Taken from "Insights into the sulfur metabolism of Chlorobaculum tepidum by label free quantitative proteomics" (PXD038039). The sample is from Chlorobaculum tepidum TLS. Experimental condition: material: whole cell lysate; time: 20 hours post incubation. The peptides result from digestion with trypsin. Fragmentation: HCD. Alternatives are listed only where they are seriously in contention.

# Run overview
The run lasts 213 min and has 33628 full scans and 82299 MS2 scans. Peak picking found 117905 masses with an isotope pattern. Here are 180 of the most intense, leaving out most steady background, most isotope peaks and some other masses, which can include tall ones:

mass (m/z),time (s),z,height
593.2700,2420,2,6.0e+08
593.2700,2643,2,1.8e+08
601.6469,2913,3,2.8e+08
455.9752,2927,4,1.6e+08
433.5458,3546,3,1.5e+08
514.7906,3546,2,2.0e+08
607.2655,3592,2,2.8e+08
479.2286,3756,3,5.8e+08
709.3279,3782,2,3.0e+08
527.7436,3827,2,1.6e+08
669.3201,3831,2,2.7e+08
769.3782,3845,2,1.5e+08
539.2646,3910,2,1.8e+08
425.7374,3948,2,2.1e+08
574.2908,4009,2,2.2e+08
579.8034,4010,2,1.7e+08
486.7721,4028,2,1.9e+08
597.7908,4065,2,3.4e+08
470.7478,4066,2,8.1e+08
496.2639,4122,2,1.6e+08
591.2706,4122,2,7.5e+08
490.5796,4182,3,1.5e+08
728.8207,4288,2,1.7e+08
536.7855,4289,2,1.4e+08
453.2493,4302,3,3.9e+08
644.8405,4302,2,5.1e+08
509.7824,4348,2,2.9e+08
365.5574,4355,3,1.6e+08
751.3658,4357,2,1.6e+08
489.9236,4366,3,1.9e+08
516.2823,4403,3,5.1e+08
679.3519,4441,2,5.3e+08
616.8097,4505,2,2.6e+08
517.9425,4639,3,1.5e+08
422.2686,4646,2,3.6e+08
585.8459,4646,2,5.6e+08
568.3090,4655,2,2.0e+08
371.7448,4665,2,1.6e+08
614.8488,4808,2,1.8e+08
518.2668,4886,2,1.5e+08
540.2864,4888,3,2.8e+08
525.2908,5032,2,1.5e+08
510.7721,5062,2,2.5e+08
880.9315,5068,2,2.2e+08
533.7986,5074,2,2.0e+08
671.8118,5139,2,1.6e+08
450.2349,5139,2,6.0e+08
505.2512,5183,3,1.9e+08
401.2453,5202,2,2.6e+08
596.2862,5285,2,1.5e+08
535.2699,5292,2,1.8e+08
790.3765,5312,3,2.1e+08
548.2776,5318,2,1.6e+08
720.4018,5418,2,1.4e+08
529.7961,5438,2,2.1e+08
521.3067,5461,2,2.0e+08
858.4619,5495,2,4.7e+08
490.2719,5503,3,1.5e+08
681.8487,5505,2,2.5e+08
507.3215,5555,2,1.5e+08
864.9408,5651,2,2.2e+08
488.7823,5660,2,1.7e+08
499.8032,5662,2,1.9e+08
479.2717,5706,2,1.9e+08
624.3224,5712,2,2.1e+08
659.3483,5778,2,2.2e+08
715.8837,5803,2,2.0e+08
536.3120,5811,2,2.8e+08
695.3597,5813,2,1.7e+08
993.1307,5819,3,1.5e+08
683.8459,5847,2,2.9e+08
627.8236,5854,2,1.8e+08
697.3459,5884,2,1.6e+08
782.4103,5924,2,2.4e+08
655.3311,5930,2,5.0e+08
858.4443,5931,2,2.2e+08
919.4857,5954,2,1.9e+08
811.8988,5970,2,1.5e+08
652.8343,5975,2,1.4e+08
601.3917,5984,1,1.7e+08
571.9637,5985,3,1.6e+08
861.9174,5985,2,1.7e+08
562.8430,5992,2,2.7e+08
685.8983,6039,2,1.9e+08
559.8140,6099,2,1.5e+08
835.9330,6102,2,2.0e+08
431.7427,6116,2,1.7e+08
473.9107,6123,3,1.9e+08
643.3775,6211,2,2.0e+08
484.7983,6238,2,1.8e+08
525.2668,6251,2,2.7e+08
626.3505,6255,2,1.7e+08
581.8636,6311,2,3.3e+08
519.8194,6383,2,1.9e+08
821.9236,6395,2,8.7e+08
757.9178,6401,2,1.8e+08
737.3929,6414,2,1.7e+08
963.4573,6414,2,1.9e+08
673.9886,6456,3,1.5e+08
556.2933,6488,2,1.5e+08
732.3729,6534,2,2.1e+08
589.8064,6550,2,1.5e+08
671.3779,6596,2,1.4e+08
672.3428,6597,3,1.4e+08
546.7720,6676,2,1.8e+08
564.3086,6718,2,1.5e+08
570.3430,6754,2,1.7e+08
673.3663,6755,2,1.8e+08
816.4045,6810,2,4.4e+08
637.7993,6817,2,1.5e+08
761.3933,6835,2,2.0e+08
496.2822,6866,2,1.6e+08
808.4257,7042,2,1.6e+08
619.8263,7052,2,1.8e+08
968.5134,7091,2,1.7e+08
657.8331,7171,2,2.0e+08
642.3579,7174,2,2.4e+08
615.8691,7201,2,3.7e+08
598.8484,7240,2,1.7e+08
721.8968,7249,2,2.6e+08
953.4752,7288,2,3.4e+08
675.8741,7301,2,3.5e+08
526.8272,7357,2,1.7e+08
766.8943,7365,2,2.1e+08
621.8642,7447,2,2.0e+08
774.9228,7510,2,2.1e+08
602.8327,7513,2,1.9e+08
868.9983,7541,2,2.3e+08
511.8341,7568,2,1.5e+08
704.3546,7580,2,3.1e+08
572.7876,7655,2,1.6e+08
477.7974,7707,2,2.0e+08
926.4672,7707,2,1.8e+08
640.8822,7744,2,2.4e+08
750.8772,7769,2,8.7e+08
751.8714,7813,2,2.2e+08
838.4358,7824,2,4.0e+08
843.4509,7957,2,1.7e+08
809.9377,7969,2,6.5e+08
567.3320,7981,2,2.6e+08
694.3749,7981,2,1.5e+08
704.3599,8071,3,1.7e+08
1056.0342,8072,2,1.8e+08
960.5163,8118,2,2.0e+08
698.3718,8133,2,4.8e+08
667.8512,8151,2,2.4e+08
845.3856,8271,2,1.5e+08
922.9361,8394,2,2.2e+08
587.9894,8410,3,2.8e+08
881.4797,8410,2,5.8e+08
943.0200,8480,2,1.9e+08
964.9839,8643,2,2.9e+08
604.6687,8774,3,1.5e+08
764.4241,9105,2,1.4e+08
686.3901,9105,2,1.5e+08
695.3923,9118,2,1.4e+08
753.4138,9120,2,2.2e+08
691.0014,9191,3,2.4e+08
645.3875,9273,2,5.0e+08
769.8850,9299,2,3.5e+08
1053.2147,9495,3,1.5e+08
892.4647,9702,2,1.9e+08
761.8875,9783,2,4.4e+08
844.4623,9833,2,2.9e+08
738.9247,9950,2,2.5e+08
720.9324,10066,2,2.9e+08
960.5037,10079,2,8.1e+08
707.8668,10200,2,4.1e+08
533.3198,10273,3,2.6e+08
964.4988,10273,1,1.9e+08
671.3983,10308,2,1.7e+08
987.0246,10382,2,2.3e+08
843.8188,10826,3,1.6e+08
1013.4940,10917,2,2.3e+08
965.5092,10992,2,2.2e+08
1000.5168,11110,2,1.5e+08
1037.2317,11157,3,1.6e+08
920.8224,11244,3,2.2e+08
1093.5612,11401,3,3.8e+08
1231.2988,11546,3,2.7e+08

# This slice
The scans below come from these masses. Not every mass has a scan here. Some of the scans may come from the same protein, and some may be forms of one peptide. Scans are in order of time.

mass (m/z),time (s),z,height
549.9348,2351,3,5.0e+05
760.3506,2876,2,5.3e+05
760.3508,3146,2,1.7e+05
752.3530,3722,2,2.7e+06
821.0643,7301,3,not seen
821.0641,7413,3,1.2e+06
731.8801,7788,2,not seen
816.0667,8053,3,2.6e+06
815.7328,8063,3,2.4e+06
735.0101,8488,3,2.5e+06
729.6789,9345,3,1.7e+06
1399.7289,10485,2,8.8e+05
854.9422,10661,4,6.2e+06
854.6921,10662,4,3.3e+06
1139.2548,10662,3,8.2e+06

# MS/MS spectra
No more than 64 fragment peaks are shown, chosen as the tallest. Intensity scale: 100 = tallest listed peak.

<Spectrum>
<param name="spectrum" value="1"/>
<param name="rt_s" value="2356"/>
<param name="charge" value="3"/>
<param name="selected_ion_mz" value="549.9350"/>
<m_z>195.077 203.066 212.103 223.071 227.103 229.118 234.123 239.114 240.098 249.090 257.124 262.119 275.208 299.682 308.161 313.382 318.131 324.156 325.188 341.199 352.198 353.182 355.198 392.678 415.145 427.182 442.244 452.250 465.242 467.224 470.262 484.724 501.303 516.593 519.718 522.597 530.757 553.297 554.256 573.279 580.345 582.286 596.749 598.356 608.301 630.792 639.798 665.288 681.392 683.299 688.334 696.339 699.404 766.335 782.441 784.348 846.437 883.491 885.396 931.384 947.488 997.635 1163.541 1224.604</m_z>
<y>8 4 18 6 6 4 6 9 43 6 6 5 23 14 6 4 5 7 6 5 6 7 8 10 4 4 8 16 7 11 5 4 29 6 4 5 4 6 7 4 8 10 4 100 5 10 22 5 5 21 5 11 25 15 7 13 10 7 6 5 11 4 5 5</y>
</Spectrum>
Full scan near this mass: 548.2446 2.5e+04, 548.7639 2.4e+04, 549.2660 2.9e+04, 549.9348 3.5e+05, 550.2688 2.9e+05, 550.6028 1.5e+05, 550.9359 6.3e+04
Top hit: QQIDSETM(+15.99)TPPEKK (0.99)
Peak labels: 203.066 [internal-DS], 227.103 [internal-PE], 229.118 [internal-ID], 239.114 [b2-H2O], 240.098 [b2-NH3], 249.090 [internal-TM(+15.99)], 257.124 [b2], 275.208 [y2], 299.682 [y5²⁺], 318.131 [internal-SET], 324.156 [internal-PPE], 341.199 [y6-H2O²⁺], 352.198 [b3-H2O], 353.182 [b3-NH3], 355.198 [internal-PEK], 452.250 [internal-PPEK], 465.242 [y8-H2O²⁺], 467.224 [b4-H2O], 501.303 [y4], 554.256 [b5-H2O], 573.279 [y10-H2O²⁺], 580.345 [y5-H2O], 582.286 [y10²⁺], 598.356 [y5], 630.792 [y11-H2O²⁺], 639.798 [y11²⁺], 681.392 [y6-H2O], 683.299 [b6-H2O], 696.339 [y12²⁺], 699.404 [y6], 782.441 [y7-CH4SO], 784.348 [b7-H2O], 846.437 [y7], 883.491 [y8-CH4SO], 885.396 [b8-CH4SO], 931.384 [b8-H2O], 947.488 [y8]

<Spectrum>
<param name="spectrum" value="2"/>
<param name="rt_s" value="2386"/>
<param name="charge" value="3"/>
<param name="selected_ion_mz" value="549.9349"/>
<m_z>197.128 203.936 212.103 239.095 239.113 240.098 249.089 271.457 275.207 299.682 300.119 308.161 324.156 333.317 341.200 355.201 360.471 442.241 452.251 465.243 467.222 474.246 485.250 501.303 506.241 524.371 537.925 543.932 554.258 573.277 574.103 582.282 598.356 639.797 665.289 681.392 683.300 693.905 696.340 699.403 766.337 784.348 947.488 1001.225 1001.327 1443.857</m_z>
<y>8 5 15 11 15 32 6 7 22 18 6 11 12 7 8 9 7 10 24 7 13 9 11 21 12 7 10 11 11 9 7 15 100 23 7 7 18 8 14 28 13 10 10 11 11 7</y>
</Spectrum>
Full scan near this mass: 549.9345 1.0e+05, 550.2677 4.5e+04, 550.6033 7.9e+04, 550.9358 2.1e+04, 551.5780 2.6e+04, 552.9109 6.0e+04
Same precursor as scan 1. Recurring here: that scan's y4, y5, y5²⁺, y6, y8, y10²⁺, y11²⁺ and y12²⁺.
Top hit: QQIDSETM(+15.99)TPPEKK (0.99)
Peak labels: 239.113 [b2-H2O], 240.098 [b2-NH3], 249.089 [internal-TM(+15.99)], 275.207 [y2], 299.682 [y5²⁺], 324.156 [internal-PPE], 341.200 [y6-H2O²⁺], 452.251 [internal-PPEK], 465.243 [y8-H2O²⁺], 467.222 [b4-H2O], 474.246 [y8²⁺], 501.303 [y4], 543.932 [precursor-H2O³⁺], 554.258 [b5-H2O], 573.277 [y10-H2O²⁺], 582.282 [y10²⁺], 598.356 [y5], 639.797 [y11²⁺], 681.392 [y6-H2O], 683.300 [b6-H2O], 696.340 [y12²⁺], 699.403 [y6], 784.348 [b7-H2O], 947.488 [y8]

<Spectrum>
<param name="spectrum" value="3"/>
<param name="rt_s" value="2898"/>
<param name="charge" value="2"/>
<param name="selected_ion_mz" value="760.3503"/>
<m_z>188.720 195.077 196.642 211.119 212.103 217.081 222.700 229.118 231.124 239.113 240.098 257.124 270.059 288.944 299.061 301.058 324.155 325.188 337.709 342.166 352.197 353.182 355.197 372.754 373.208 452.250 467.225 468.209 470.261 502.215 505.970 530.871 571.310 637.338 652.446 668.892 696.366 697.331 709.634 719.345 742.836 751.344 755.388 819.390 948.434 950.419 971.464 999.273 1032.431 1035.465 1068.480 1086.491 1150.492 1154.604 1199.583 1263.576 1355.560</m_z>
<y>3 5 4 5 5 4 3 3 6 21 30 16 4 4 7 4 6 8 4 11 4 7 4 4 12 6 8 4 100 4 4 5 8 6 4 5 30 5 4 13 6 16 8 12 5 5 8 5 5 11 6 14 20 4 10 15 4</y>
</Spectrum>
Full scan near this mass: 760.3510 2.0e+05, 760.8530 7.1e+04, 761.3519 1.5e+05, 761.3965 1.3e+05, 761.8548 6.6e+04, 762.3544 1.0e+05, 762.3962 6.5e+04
Compared with scan 2, the neutral mass is about 128.10 Da lighter. Shifted by that mass: that scan's y4 to 373.208 (y3 here), y5 to 470.261 (y4 here), y6 to 571.310 (y5 here), y8 to 819.390 (y7 here).
Top hit: QQIDSETM(+15.99)TPPEK (0.99)
Peak labels: 217.081 [internal-SE], 229.118 [internal-ID], 239.113 [b2-H2O], 240.098 [b2-NH3], 257.124 [b2], 324.155 [internal-PPE], 352.197 [b3-H2O], 353.182 [b3-NH3], 355.197 [y3-H2O], 373.208 [y3], 452.250 [y4-H2O], 467.225 [b4-H2O], 468.209 [b4-NH3], 470.261 [y4], 571.310 [y5], 751.344 [precursor-H2O²⁺], 755.388 [y7-CH4SO], 819.390 [y7], 948.434 [y8], 971.464 [y9-CH4SO], 1032.431 [b9-H2O], 1035.465 [y9], 1086.491 [y10-CH4SO], 1150.492 [y10], 1199.583 [y11-CH4SO], 1263.576 [y11]

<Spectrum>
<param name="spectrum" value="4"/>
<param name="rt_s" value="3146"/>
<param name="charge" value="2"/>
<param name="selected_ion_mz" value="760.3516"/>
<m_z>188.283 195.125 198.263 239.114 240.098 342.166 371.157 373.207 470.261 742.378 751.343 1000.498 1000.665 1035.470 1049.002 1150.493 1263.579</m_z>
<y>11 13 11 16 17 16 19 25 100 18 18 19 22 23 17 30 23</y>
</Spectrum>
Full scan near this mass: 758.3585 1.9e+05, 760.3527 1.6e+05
The same precursor as scan 3, but 4 min later. The peaks in common include that scan's y3, y4, y9, y10 and y11.
Top hit: QQIDSETM(+15.99)TPPEK (0.90)
Peak labels: 239.114 [b2-H2O], 240.098 [b2-NH3], 373.207 [y3], 470.261 [y4], 751.343 [precursor-H2O²⁺], 1035.470 [y9], 1150.493 [y10], 1263.579 [y11]

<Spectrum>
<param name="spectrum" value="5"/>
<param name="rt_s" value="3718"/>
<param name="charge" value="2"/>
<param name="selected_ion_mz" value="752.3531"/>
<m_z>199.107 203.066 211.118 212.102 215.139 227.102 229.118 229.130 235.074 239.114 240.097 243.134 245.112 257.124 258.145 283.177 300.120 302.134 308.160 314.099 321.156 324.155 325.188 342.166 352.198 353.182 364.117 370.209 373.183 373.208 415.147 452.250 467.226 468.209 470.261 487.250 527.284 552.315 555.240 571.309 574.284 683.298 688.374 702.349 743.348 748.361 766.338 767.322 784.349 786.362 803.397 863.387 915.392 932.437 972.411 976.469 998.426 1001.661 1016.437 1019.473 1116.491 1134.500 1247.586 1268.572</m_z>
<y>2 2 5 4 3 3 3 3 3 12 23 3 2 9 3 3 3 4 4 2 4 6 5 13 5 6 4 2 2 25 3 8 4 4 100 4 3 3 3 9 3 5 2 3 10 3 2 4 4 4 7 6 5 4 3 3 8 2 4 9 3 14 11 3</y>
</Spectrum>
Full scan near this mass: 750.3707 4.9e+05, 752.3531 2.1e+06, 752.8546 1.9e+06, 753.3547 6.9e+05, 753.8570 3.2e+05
Compared with scan 3, the neutral mass is about 15.99 Da lighter. Recurring here: that scan's b2, y3, y4 and y5. Shifted by that mass: scan 3's y7 to 803.397, y8 to 932.437, y9 to 1019.473, y10 to 1134.500, y11 to 1247.586.
Top hit: QQIDSETMTPPEK (0.99)
Peak labels: 199.107 [internal-TP], 203.066 [internal-DS], 227.102 [internal-PE], 229.118 [internal-ID], 229.130 [a2], 239.114 [b2-H2O], 240.097 [b2-NH3], 257.124 [b2], 258.145 [y2-H2O], 324.155 [internal-PPE], 352.198 [b3-H2O], 353.182 [b3-NH3], 370.209 [b3], 373.208 [y3], 452.250 [y4-H2O], 467.226 [b4-H2O], 468.209 [b4-NH3], 470.261 [y4], 555.240 [b5-NH3], 571.309 [y5], 683.298 [b6-H2O], 702.349 [y6], 743.348 [precursor-H2O²⁺], 784.349 [b7-H2O], 803.397 [y7], 915.392 [b8-H2O], 932.437 [y8], 1016.437 [b9-H2O], 1019.473 [y9], 1116.491 [y10-H2O], 1134.500 [y10], 1247.586 [y11]

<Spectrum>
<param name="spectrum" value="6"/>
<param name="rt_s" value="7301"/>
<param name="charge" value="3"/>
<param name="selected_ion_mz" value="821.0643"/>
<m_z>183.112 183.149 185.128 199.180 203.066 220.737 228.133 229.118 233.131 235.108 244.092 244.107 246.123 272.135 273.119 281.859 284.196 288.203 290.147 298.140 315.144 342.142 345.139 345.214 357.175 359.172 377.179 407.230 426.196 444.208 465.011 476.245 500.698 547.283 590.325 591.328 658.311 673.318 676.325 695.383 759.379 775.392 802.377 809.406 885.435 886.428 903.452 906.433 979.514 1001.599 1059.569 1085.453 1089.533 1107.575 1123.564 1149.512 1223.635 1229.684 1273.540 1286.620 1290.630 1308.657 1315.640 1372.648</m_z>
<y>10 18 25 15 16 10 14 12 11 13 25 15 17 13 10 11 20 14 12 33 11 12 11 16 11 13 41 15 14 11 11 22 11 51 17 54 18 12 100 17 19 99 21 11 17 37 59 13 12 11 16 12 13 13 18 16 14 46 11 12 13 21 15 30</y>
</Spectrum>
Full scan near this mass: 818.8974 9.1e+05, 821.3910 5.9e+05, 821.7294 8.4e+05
Top hit: GADVM(+15.99)LRPLSDGSGWQVEAVSDR (0.99)
Peak labels: 203.066 [internal-SD], 228.133 [internal-QV], 229.118 [internal-VE], 244.092 [b3], 244.107 [internal-GW], 272.135 [y2-H2O], 273.119 [y2-NH3], 290.147 [y2], 315.144 [internal-WQ], 357.175 [internal-QVE], 359.172 [y3-H2O], 377.179 [y3], 426.196 [b5-CH4SO], 476.245 [y4], 547.283 [y5], 658.311 [b13²⁺], 676.325 [y6], 695.383 [b7-CH4SO], 759.379 [b7], 775.392 [y7], 885.435 [y8-H2O], 886.428 [y8-NH3], 903.452 [y8], 1089.533 [y9], 1107.575 [b11-CH4SO], 1308.657 [b14-CH4SO], 1315.640 [b13], 1372.648 [b14]

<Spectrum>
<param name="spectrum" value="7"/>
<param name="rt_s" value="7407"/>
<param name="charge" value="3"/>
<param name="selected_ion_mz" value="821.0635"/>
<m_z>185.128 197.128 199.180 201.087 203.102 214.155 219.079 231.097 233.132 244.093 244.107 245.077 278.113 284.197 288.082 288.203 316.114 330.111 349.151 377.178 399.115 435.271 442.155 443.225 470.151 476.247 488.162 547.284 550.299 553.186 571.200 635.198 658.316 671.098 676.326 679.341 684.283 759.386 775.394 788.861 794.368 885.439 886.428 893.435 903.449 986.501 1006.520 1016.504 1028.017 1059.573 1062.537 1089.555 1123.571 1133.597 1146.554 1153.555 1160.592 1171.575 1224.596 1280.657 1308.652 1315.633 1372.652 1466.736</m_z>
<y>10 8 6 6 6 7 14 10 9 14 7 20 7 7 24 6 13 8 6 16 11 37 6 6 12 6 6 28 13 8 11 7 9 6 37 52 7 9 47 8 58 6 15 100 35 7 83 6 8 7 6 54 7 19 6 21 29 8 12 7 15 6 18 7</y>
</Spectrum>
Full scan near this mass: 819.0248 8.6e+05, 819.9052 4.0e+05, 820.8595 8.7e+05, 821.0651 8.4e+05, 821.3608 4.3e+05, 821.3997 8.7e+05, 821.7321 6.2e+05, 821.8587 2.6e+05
Same precursor as scan 6, but 2 min later. The peaks in common include scan 6's b13²⁺, b14, y3, y4, y5, y6, y7 and y8.
Top hit: GADVM(+15.99)LRPLSDGSGWQVEAVSDR (0.99)
Peak labels: 201.087 [internal-EA], 244.093 [b3], 244.107 [internal-GW], 377.178 [y3], 443.225 [y8-H2O²⁺], 476.247 [y4], 547.284 [y5], 658.316 [b13²⁺], 676.326 [y6], 759.386 [b7], 775.394 [y7], 794.368 [y15-H2O²⁺], 885.439 [y8-H2O], 886.428 [y8-NH3], 893.435 [b17²⁺], 903.449 [y8], 986.501 [y18²⁺], 1146.554 [y10], 1171.575 [b11], 1308.652 [b14-CH4SO], 1315.633 [b13], 1372.652 [b14]
Probably mixed in: GDDEAM(+15.99)IVDEDFLR, charge 2, m/z 820.86; its peaks: 288.082 [b3], 288.203 [y2], 435.271 [y3], 488.162 [b5], 550.299 [y4], 635.198 [b6], 679.341 [y5], 1006.520 [y8], 1153.555 [y9], 1224.596 [y10]

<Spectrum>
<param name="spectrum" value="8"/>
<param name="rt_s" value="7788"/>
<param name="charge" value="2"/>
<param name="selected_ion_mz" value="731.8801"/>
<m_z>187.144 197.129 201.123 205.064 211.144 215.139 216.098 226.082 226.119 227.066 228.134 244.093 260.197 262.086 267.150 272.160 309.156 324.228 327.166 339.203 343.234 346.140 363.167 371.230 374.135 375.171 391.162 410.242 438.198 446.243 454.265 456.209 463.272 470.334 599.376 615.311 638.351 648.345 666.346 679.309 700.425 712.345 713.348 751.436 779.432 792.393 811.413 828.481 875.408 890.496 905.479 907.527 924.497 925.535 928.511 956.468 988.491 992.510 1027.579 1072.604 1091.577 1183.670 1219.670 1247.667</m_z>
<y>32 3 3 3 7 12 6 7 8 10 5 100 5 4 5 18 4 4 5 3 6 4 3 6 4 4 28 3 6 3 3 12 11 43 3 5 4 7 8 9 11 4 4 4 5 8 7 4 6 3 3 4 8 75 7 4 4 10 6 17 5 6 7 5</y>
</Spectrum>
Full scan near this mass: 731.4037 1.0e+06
Top hit: DQFFPQTEPLIK (0.99)
Peak labels: 211.144 [internal-PL], 216.098 [a2], 226.082 [b2-H2O], 226.119 [internal-PQ], 227.066 [b2-NH3], 244.093 [b2], 260.197 [y2], 309.156 [internal-PQT-H2O], 324.228 [internal-PLI], 327.166 [internal-PQT], 363.167 [a3], 374.135 [b3-NH3], 391.162 [b3], 454.265 [y8-H2O²⁺], 456.209 [internal-PQTE], 463.272 [y8²⁺], 470.334 [y4], 599.376 [y5], 666.346 [internal-PQTEPL], 700.425 [y6], 828.481 [y7], 907.527 [y8-H2O], 925.535 [y8], 1072.604 [y9], 1219.670 [y10]

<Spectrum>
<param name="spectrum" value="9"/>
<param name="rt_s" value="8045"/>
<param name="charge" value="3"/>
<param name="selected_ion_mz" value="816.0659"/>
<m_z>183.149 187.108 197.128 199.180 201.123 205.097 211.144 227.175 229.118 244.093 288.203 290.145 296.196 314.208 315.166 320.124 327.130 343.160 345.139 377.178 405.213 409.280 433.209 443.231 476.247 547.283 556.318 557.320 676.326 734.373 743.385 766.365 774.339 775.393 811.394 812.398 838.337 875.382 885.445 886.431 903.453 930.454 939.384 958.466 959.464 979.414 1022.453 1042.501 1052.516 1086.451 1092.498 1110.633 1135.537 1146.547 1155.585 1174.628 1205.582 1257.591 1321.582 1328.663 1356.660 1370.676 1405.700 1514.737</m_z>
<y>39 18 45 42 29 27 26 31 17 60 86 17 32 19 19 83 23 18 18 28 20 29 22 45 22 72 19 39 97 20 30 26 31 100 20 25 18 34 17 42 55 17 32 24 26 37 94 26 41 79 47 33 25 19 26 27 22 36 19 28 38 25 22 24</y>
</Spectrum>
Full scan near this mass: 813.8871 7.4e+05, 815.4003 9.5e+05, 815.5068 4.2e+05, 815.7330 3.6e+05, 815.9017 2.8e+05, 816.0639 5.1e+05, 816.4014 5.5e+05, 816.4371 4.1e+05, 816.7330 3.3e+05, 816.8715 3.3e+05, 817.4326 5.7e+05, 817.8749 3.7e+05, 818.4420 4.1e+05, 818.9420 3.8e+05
Top hit: GADVMLRPLSDGSGWQVEAVSDR picked at isotope +1 (0.99)
Peak labels: 244.093 [b3], 290.145 [y2], 315.166 [a4], 343.160 [b4], 377.178 [y3], 476.247 [y4], 547.283 [y5], 676.326 [y6], 743.385 [b7], 775.393 [y7], 886.431 [y8-NH3], 903.453 [y8], 1146.547 [y10], 1155.585 [b11], 1328.663 [a14], 1356.660 [b14]

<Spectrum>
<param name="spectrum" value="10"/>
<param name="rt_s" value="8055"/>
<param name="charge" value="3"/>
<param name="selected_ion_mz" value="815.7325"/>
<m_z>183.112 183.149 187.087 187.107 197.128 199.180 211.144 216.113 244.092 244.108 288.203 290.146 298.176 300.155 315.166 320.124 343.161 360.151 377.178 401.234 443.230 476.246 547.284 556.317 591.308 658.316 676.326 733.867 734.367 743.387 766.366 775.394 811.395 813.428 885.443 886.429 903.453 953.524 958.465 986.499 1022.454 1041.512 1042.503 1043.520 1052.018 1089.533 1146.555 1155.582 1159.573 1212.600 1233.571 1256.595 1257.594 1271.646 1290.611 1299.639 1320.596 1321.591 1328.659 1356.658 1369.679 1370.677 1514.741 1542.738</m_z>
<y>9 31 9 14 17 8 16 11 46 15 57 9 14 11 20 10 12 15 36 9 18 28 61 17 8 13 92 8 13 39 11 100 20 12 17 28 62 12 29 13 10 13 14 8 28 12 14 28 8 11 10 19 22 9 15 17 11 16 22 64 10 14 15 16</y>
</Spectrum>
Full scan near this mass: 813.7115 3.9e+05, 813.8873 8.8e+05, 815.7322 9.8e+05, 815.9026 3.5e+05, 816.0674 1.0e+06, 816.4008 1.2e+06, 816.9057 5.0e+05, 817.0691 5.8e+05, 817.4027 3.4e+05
Compared with scan 7, this peptide measures about 15.99 Da lighter. The peaks in common include scan 7's y3, y4, y5, y6, y7, y8, y10 and y18²⁺. Shifted by that mass, divided by the ion's charge: scan 7's b7 to 743.387, b11 to 1155.582, b13 to 1299.639, b14 to 1356.658, b17²⁺ to 885.443.
Top hit: GADVMLRPLSDGSGWQVEAVSDR (0.99)
Peak labels: 183.149 [internal-PL-CO], 187.107 [internal-VS], 211.144 [internal-PL], 216.113 [internal-GW-CO], 244.092 [b3], 244.108 [internal-GW], 290.146 [y2], 298.176 [internal-PLS], 300.155 [internal-VEA], 315.166 [a4], 343.161 [b4], 360.151 [y3-NH3], 377.178 [y3], 401.234 [internal-MLR], 443.230 [y8-H2O²⁺], 476.246 [y4], 547.284 [y5], 658.316 [y6-H2O], 676.326 [y6], 743.387 [b7], 775.394 [y7], 885.443 [b17²⁺], 886.429 [y8-NH3], 903.453 [y8], 953.524 [b9], 986.499 [y18²⁺], 1052.018 [y19²⁺], 1089.533 [y9], 1146.555 [y10], 1155.582 [b11], 1212.600 [b12], 1271.646 [a13], 1290.611 [y12], 1299.639 [b13], 1328.659 [a14], 1356.658 [b14], 1514.741 [a15], 1542.738 [b15]
Probably mixed in: VPLSQM(+15.99)FGYSTDLR, charge 2, m/z 815.40; its peaks: 197.128 [b2], 288.203 [y2], 591.308 [y5], 811.395 [y7], 958.465 [y8], 1320.596 [y11]

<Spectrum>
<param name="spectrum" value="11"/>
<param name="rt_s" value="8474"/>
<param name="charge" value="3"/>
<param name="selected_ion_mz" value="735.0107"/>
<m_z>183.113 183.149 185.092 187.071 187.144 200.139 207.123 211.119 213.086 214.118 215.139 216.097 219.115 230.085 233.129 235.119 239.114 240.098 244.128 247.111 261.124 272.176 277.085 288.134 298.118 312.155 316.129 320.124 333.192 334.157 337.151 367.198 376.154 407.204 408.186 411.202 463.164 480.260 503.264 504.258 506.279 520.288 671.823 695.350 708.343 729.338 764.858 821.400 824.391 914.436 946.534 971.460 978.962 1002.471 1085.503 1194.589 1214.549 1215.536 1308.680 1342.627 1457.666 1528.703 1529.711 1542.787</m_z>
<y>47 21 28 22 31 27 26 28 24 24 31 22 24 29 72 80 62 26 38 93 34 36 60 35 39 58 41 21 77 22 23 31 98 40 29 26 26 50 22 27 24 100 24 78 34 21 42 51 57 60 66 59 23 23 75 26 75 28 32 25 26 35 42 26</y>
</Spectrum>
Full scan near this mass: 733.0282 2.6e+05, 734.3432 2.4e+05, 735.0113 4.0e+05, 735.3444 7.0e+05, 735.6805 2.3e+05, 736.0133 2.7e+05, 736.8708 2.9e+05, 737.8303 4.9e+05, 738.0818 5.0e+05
Top hit: VM(+15.99)EWLADKENFESQFWK (0.99)
Peak labels: 183.113 [b2-CH4SO], 219.115 [a2], 247.111 [b2], 312.155 [b3-CH4SO], 333.192 [y2], 376.154 [b3], 463.164 [internal-M(+15.99)EW], 480.260 [y3], 671.823 [y10²⁺], 695.350 [y5], 729.338 [y11²⁺], 764.858 [y12²⁺], 821.400 [y13²⁺], 824.391 [y6], 914.436 [y14²⁺], 971.460 [y7], 978.962 [y15²⁺], 1085.503 [y8], 1214.549 [y9], 1215.536 [b10-NH3], 1457.666 [y11], 1528.703 [y12], 1529.711 [y12 M+1]

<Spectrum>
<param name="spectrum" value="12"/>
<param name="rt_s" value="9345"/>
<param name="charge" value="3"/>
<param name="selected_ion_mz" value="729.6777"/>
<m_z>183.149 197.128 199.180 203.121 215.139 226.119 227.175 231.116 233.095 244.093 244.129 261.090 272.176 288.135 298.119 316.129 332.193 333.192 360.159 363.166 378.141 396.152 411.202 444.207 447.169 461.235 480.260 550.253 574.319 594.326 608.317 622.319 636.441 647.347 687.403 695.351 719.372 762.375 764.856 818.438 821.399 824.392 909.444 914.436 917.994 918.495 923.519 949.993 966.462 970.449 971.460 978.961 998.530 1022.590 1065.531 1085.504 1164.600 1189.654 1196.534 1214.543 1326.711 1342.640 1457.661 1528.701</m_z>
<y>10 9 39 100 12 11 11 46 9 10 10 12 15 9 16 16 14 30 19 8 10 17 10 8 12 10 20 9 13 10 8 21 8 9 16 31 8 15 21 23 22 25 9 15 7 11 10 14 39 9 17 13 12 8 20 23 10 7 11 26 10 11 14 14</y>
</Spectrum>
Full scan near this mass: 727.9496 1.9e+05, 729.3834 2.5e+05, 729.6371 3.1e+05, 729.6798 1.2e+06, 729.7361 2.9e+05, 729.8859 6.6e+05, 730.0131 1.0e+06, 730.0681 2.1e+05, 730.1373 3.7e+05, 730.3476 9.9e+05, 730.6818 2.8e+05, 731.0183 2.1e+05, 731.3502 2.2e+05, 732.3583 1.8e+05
Compared with scan 11, the neutral mass is about 16.00 Da lighter. Shared peaks include scan 11's y8, y9, y11, y12, y12²⁺, y13²⁺, y14²⁺ and y15²⁺. Moved by the same mass: scan 11's b2 to 231.116, b3 to 360.159.
Top hit: VMEWLADKENFESQFWK (0.99)
Peak labels: 203.121 [a2], 231.116 [b2], 233.095 [internal-ME-CO], 244.093 [internal-EN], 244.129 [internal-DK], 261.090 [internal-ME], 288.135 [internal-EW-CO], 298.119 [internal-EW-H2O], 316.129 [internal-EW], 333.192 [y2], 360.159 [b3], 363.166 [internal-SQF], 444.207 [internal-ADKE], 447.169 [internal-MEW], 480.260 [y3], 608.317 [y4], 695.351 [y5], 764.856 [y12²⁺], 821.399 [y13²⁺], 824.392 [y6], 914.436 [y14²⁺], 970.449 [y15-NH3²⁺], 971.460 [y7], 978.961 [y15²⁺], 1085.504 [y8], 1196.534 [y9-H2O], 1214.543 [y9], 1342.640 [y10], 1457.661 [y11], 1528.701 [y12]
Probably mixed in: LIEEHPVPTPSAM(+15.99)VAHFQNILLENAK, charge 4, m/z 729.39; its peaks: 227.175 [b2], 332.193 [y3], 461.235 [y4], 574.319 [y5], 622.319 [b5], 687.403 [y6], 719.372 [b6], 818.438 [b7], 1189.654 [y10], 1326.711 [y11]

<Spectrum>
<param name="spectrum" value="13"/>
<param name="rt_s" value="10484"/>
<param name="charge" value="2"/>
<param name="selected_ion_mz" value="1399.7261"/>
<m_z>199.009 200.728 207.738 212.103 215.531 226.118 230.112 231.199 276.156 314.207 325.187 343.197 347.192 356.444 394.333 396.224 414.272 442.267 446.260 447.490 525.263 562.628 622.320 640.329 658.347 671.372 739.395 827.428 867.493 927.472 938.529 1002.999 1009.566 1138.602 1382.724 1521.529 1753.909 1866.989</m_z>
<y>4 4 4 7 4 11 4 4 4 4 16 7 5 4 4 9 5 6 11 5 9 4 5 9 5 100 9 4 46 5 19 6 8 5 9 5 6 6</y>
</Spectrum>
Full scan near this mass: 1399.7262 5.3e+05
Top hit: GTALVDTVSSLLQESSAEAAPVPQVAEK picked at isotope +1 (0.99)
Peak labels: 212.103 [b3-H2O], 226.118 [internal-PQ], 230.112 [b3], 276.156 [y2], 314.207 [internal-SLL], 325.187 [b4-H2O], 343.197 [b4], 347.192 [y3], 396.224 [internal-PQVA], 414.272 [a5], 442.267 [b5], 446.260 [y4], 525.263 [internal-PQVAE], 640.329 [b7-H2O], 658.347 [b7], 671.372 [y6], 739.395 [b8-H2O], 867.493 [y8], 938.529 [y9], 1009.566 [y10], 1138.602 [y11], 1753.909 [y17], 1866.989 [y18]

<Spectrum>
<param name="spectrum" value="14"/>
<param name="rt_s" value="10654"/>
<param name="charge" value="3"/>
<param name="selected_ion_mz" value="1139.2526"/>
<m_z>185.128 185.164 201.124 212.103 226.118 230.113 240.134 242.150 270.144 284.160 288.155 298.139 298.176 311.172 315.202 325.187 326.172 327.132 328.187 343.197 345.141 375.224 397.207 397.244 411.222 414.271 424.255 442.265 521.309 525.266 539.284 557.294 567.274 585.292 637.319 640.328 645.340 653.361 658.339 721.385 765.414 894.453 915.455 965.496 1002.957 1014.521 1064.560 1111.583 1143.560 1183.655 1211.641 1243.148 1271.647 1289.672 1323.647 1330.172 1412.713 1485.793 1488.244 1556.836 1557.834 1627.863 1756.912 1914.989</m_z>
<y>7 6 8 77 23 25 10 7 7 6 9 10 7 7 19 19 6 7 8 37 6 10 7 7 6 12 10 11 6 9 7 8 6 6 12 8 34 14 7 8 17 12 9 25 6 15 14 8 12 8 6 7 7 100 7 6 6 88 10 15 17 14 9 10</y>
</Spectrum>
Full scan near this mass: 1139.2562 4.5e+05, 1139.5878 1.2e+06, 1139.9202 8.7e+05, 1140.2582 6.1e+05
Top hit: GTALVDTVSSLLQESSAEAAPVPQVAEKFDVEK (0.99)
Peak labels: 185.128 [internal-AL], 201.124 [internal-TV], 212.103 [b3-H2O], 226.118 [internal-PQ], 230.113 [b3], 240.134 [internal-AAP], 242.150 [internal-LQ], 270.144 [internal-TVS-H2O], 288.155 [internal-TVS], 315.202 [a4], 325.187 [b4-H2O], 327.132 [internal-QES-H2O], 328.187 [internal-LVD], 343.197 [b4], 345.141 [internal-QES], 375.224 [y3], 414.271 [a5], 424.255 [b5-H2O], 442.265 [b5], 521.309 [internal-PVPQV], 525.266 [internal-PQVAE], 539.284 [b6-H2O], 557.294 [b6], 637.319 [y5], 640.328 [b7-H2O], 645.340 [y11²⁺], 653.361 [internal-PQVAEK], 658.339 [b7], 765.414 [y6], 894.453 [y7], 965.496 [y8], 1064.560 [y9], 1243.148 [y23²⁺], 1289.672 [y11], 1330.172 [y25²⁺], 1485.793 [y13], 1556.836 [y14], 1557.834 [y14 M+1], 1627.863 [y15], 1756.912 [y16], 1914.989 [y18]

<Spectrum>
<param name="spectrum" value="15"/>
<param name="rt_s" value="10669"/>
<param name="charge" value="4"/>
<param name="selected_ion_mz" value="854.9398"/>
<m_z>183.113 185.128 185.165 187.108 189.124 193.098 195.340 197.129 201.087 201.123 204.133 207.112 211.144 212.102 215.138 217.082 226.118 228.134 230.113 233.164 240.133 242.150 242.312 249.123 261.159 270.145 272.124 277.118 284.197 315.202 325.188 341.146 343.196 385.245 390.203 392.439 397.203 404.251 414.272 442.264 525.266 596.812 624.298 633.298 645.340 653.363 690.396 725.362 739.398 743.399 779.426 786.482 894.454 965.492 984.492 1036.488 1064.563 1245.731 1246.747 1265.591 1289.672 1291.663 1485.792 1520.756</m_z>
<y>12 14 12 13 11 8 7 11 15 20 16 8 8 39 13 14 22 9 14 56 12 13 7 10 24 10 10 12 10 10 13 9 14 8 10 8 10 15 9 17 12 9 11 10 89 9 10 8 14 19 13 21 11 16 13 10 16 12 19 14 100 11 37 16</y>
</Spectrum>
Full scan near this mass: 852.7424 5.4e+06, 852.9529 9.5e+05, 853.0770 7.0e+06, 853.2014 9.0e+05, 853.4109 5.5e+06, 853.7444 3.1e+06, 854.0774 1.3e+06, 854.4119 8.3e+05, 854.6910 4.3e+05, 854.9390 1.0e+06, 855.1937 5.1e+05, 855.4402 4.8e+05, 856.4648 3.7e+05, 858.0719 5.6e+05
Top hit: GTALVDTVSSLLQESSAEAAPVPQVAEKFDVEK picked at isotope +1 (0.65) / GTALVDTVSSLLQ(+0.98)ESSAEAAPVPQVAEKFDVEK (0.25)
Deamidation and a 13C precursor both add about 1 Da.
Peak labels (best match): 212.102 [b3-H2O], 230.113 [b3], 240.133 [internal-AAP], 272.124 [internal-AEA], 284.197 [internal-ALV], 315.202 [a4], 325.188 [b4-H2O], 343.196 [b4], 385.245 [internal-TALV], 414.272 [a5], 442.264 [b5], 525.266 [internal-PQVAE], 596.812 [y10²⁺], 645.340 [y11²⁺], 653.363 [internal-PQVAEK], 739.398 [b8-H2O], 743.399 [y13²⁺], 894.454 [y7], 965.492 [y8], 1064.563 [y9], 1289.672 [y11], 1485.792 [y13]

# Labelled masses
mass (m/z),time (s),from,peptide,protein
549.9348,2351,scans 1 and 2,QQIDSETM(+15.99)TPPEKK,hydB-2
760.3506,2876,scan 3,QQIDSETM(+15.99)TPPEK,hydB-2
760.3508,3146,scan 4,QQIDSETM(+15.99)TPPEK,hydB-2
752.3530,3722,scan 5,QQIDSETMTPPEK,hydB-2
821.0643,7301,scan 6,GADVM(+15.99)LRPLSDGSGWQVEAVSDR,hydB-2
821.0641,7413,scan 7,GADVM(+15.99)LRPLSDGSGWQVEAVSDR,hydB-2
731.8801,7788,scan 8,DQFFPQTEPLIK,hydB-2
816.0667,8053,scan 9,GADVMLRPLSDGSGWQVEAVSDR picked at isotope +1,hydB-2
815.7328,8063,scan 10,GADVMLRPLSDGSGWQVEAVSDR,hydB-2
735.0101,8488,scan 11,VM(+15.99)EWLADKENFESQFWK,hydB-2
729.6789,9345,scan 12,VMEWLADKENFESQFWK,hydB-2
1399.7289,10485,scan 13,GTALVDTVSSLLQESSAEAAPVPQVAEK picked at isotope +1,hydB-2
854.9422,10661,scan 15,GTALVDTVSSLLQESSAEAAPVPQVAEKFDVEK picked at isotope +1 (uncertain),hydB-2
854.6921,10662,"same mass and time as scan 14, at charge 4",GTALVDTVSSLLQESSAEAAPVPQVAEKFDVEK,hydB-2
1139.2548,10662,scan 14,GTALVDTVSSLLQESSAEAAPVPQVAEKFDVEK,hydB-2

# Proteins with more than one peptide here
- Scans 1, 2, 3, 4, 5, 6, 7, 8, 9, 10, 11, 12, 13, 14 and 15: 7 peptides of Hydrogenase/sulfur reductase, beta subunit (hydB-2, Q8KD08). These scans cover residues 58-69, 75-88 and 153-225 of its 337 residues.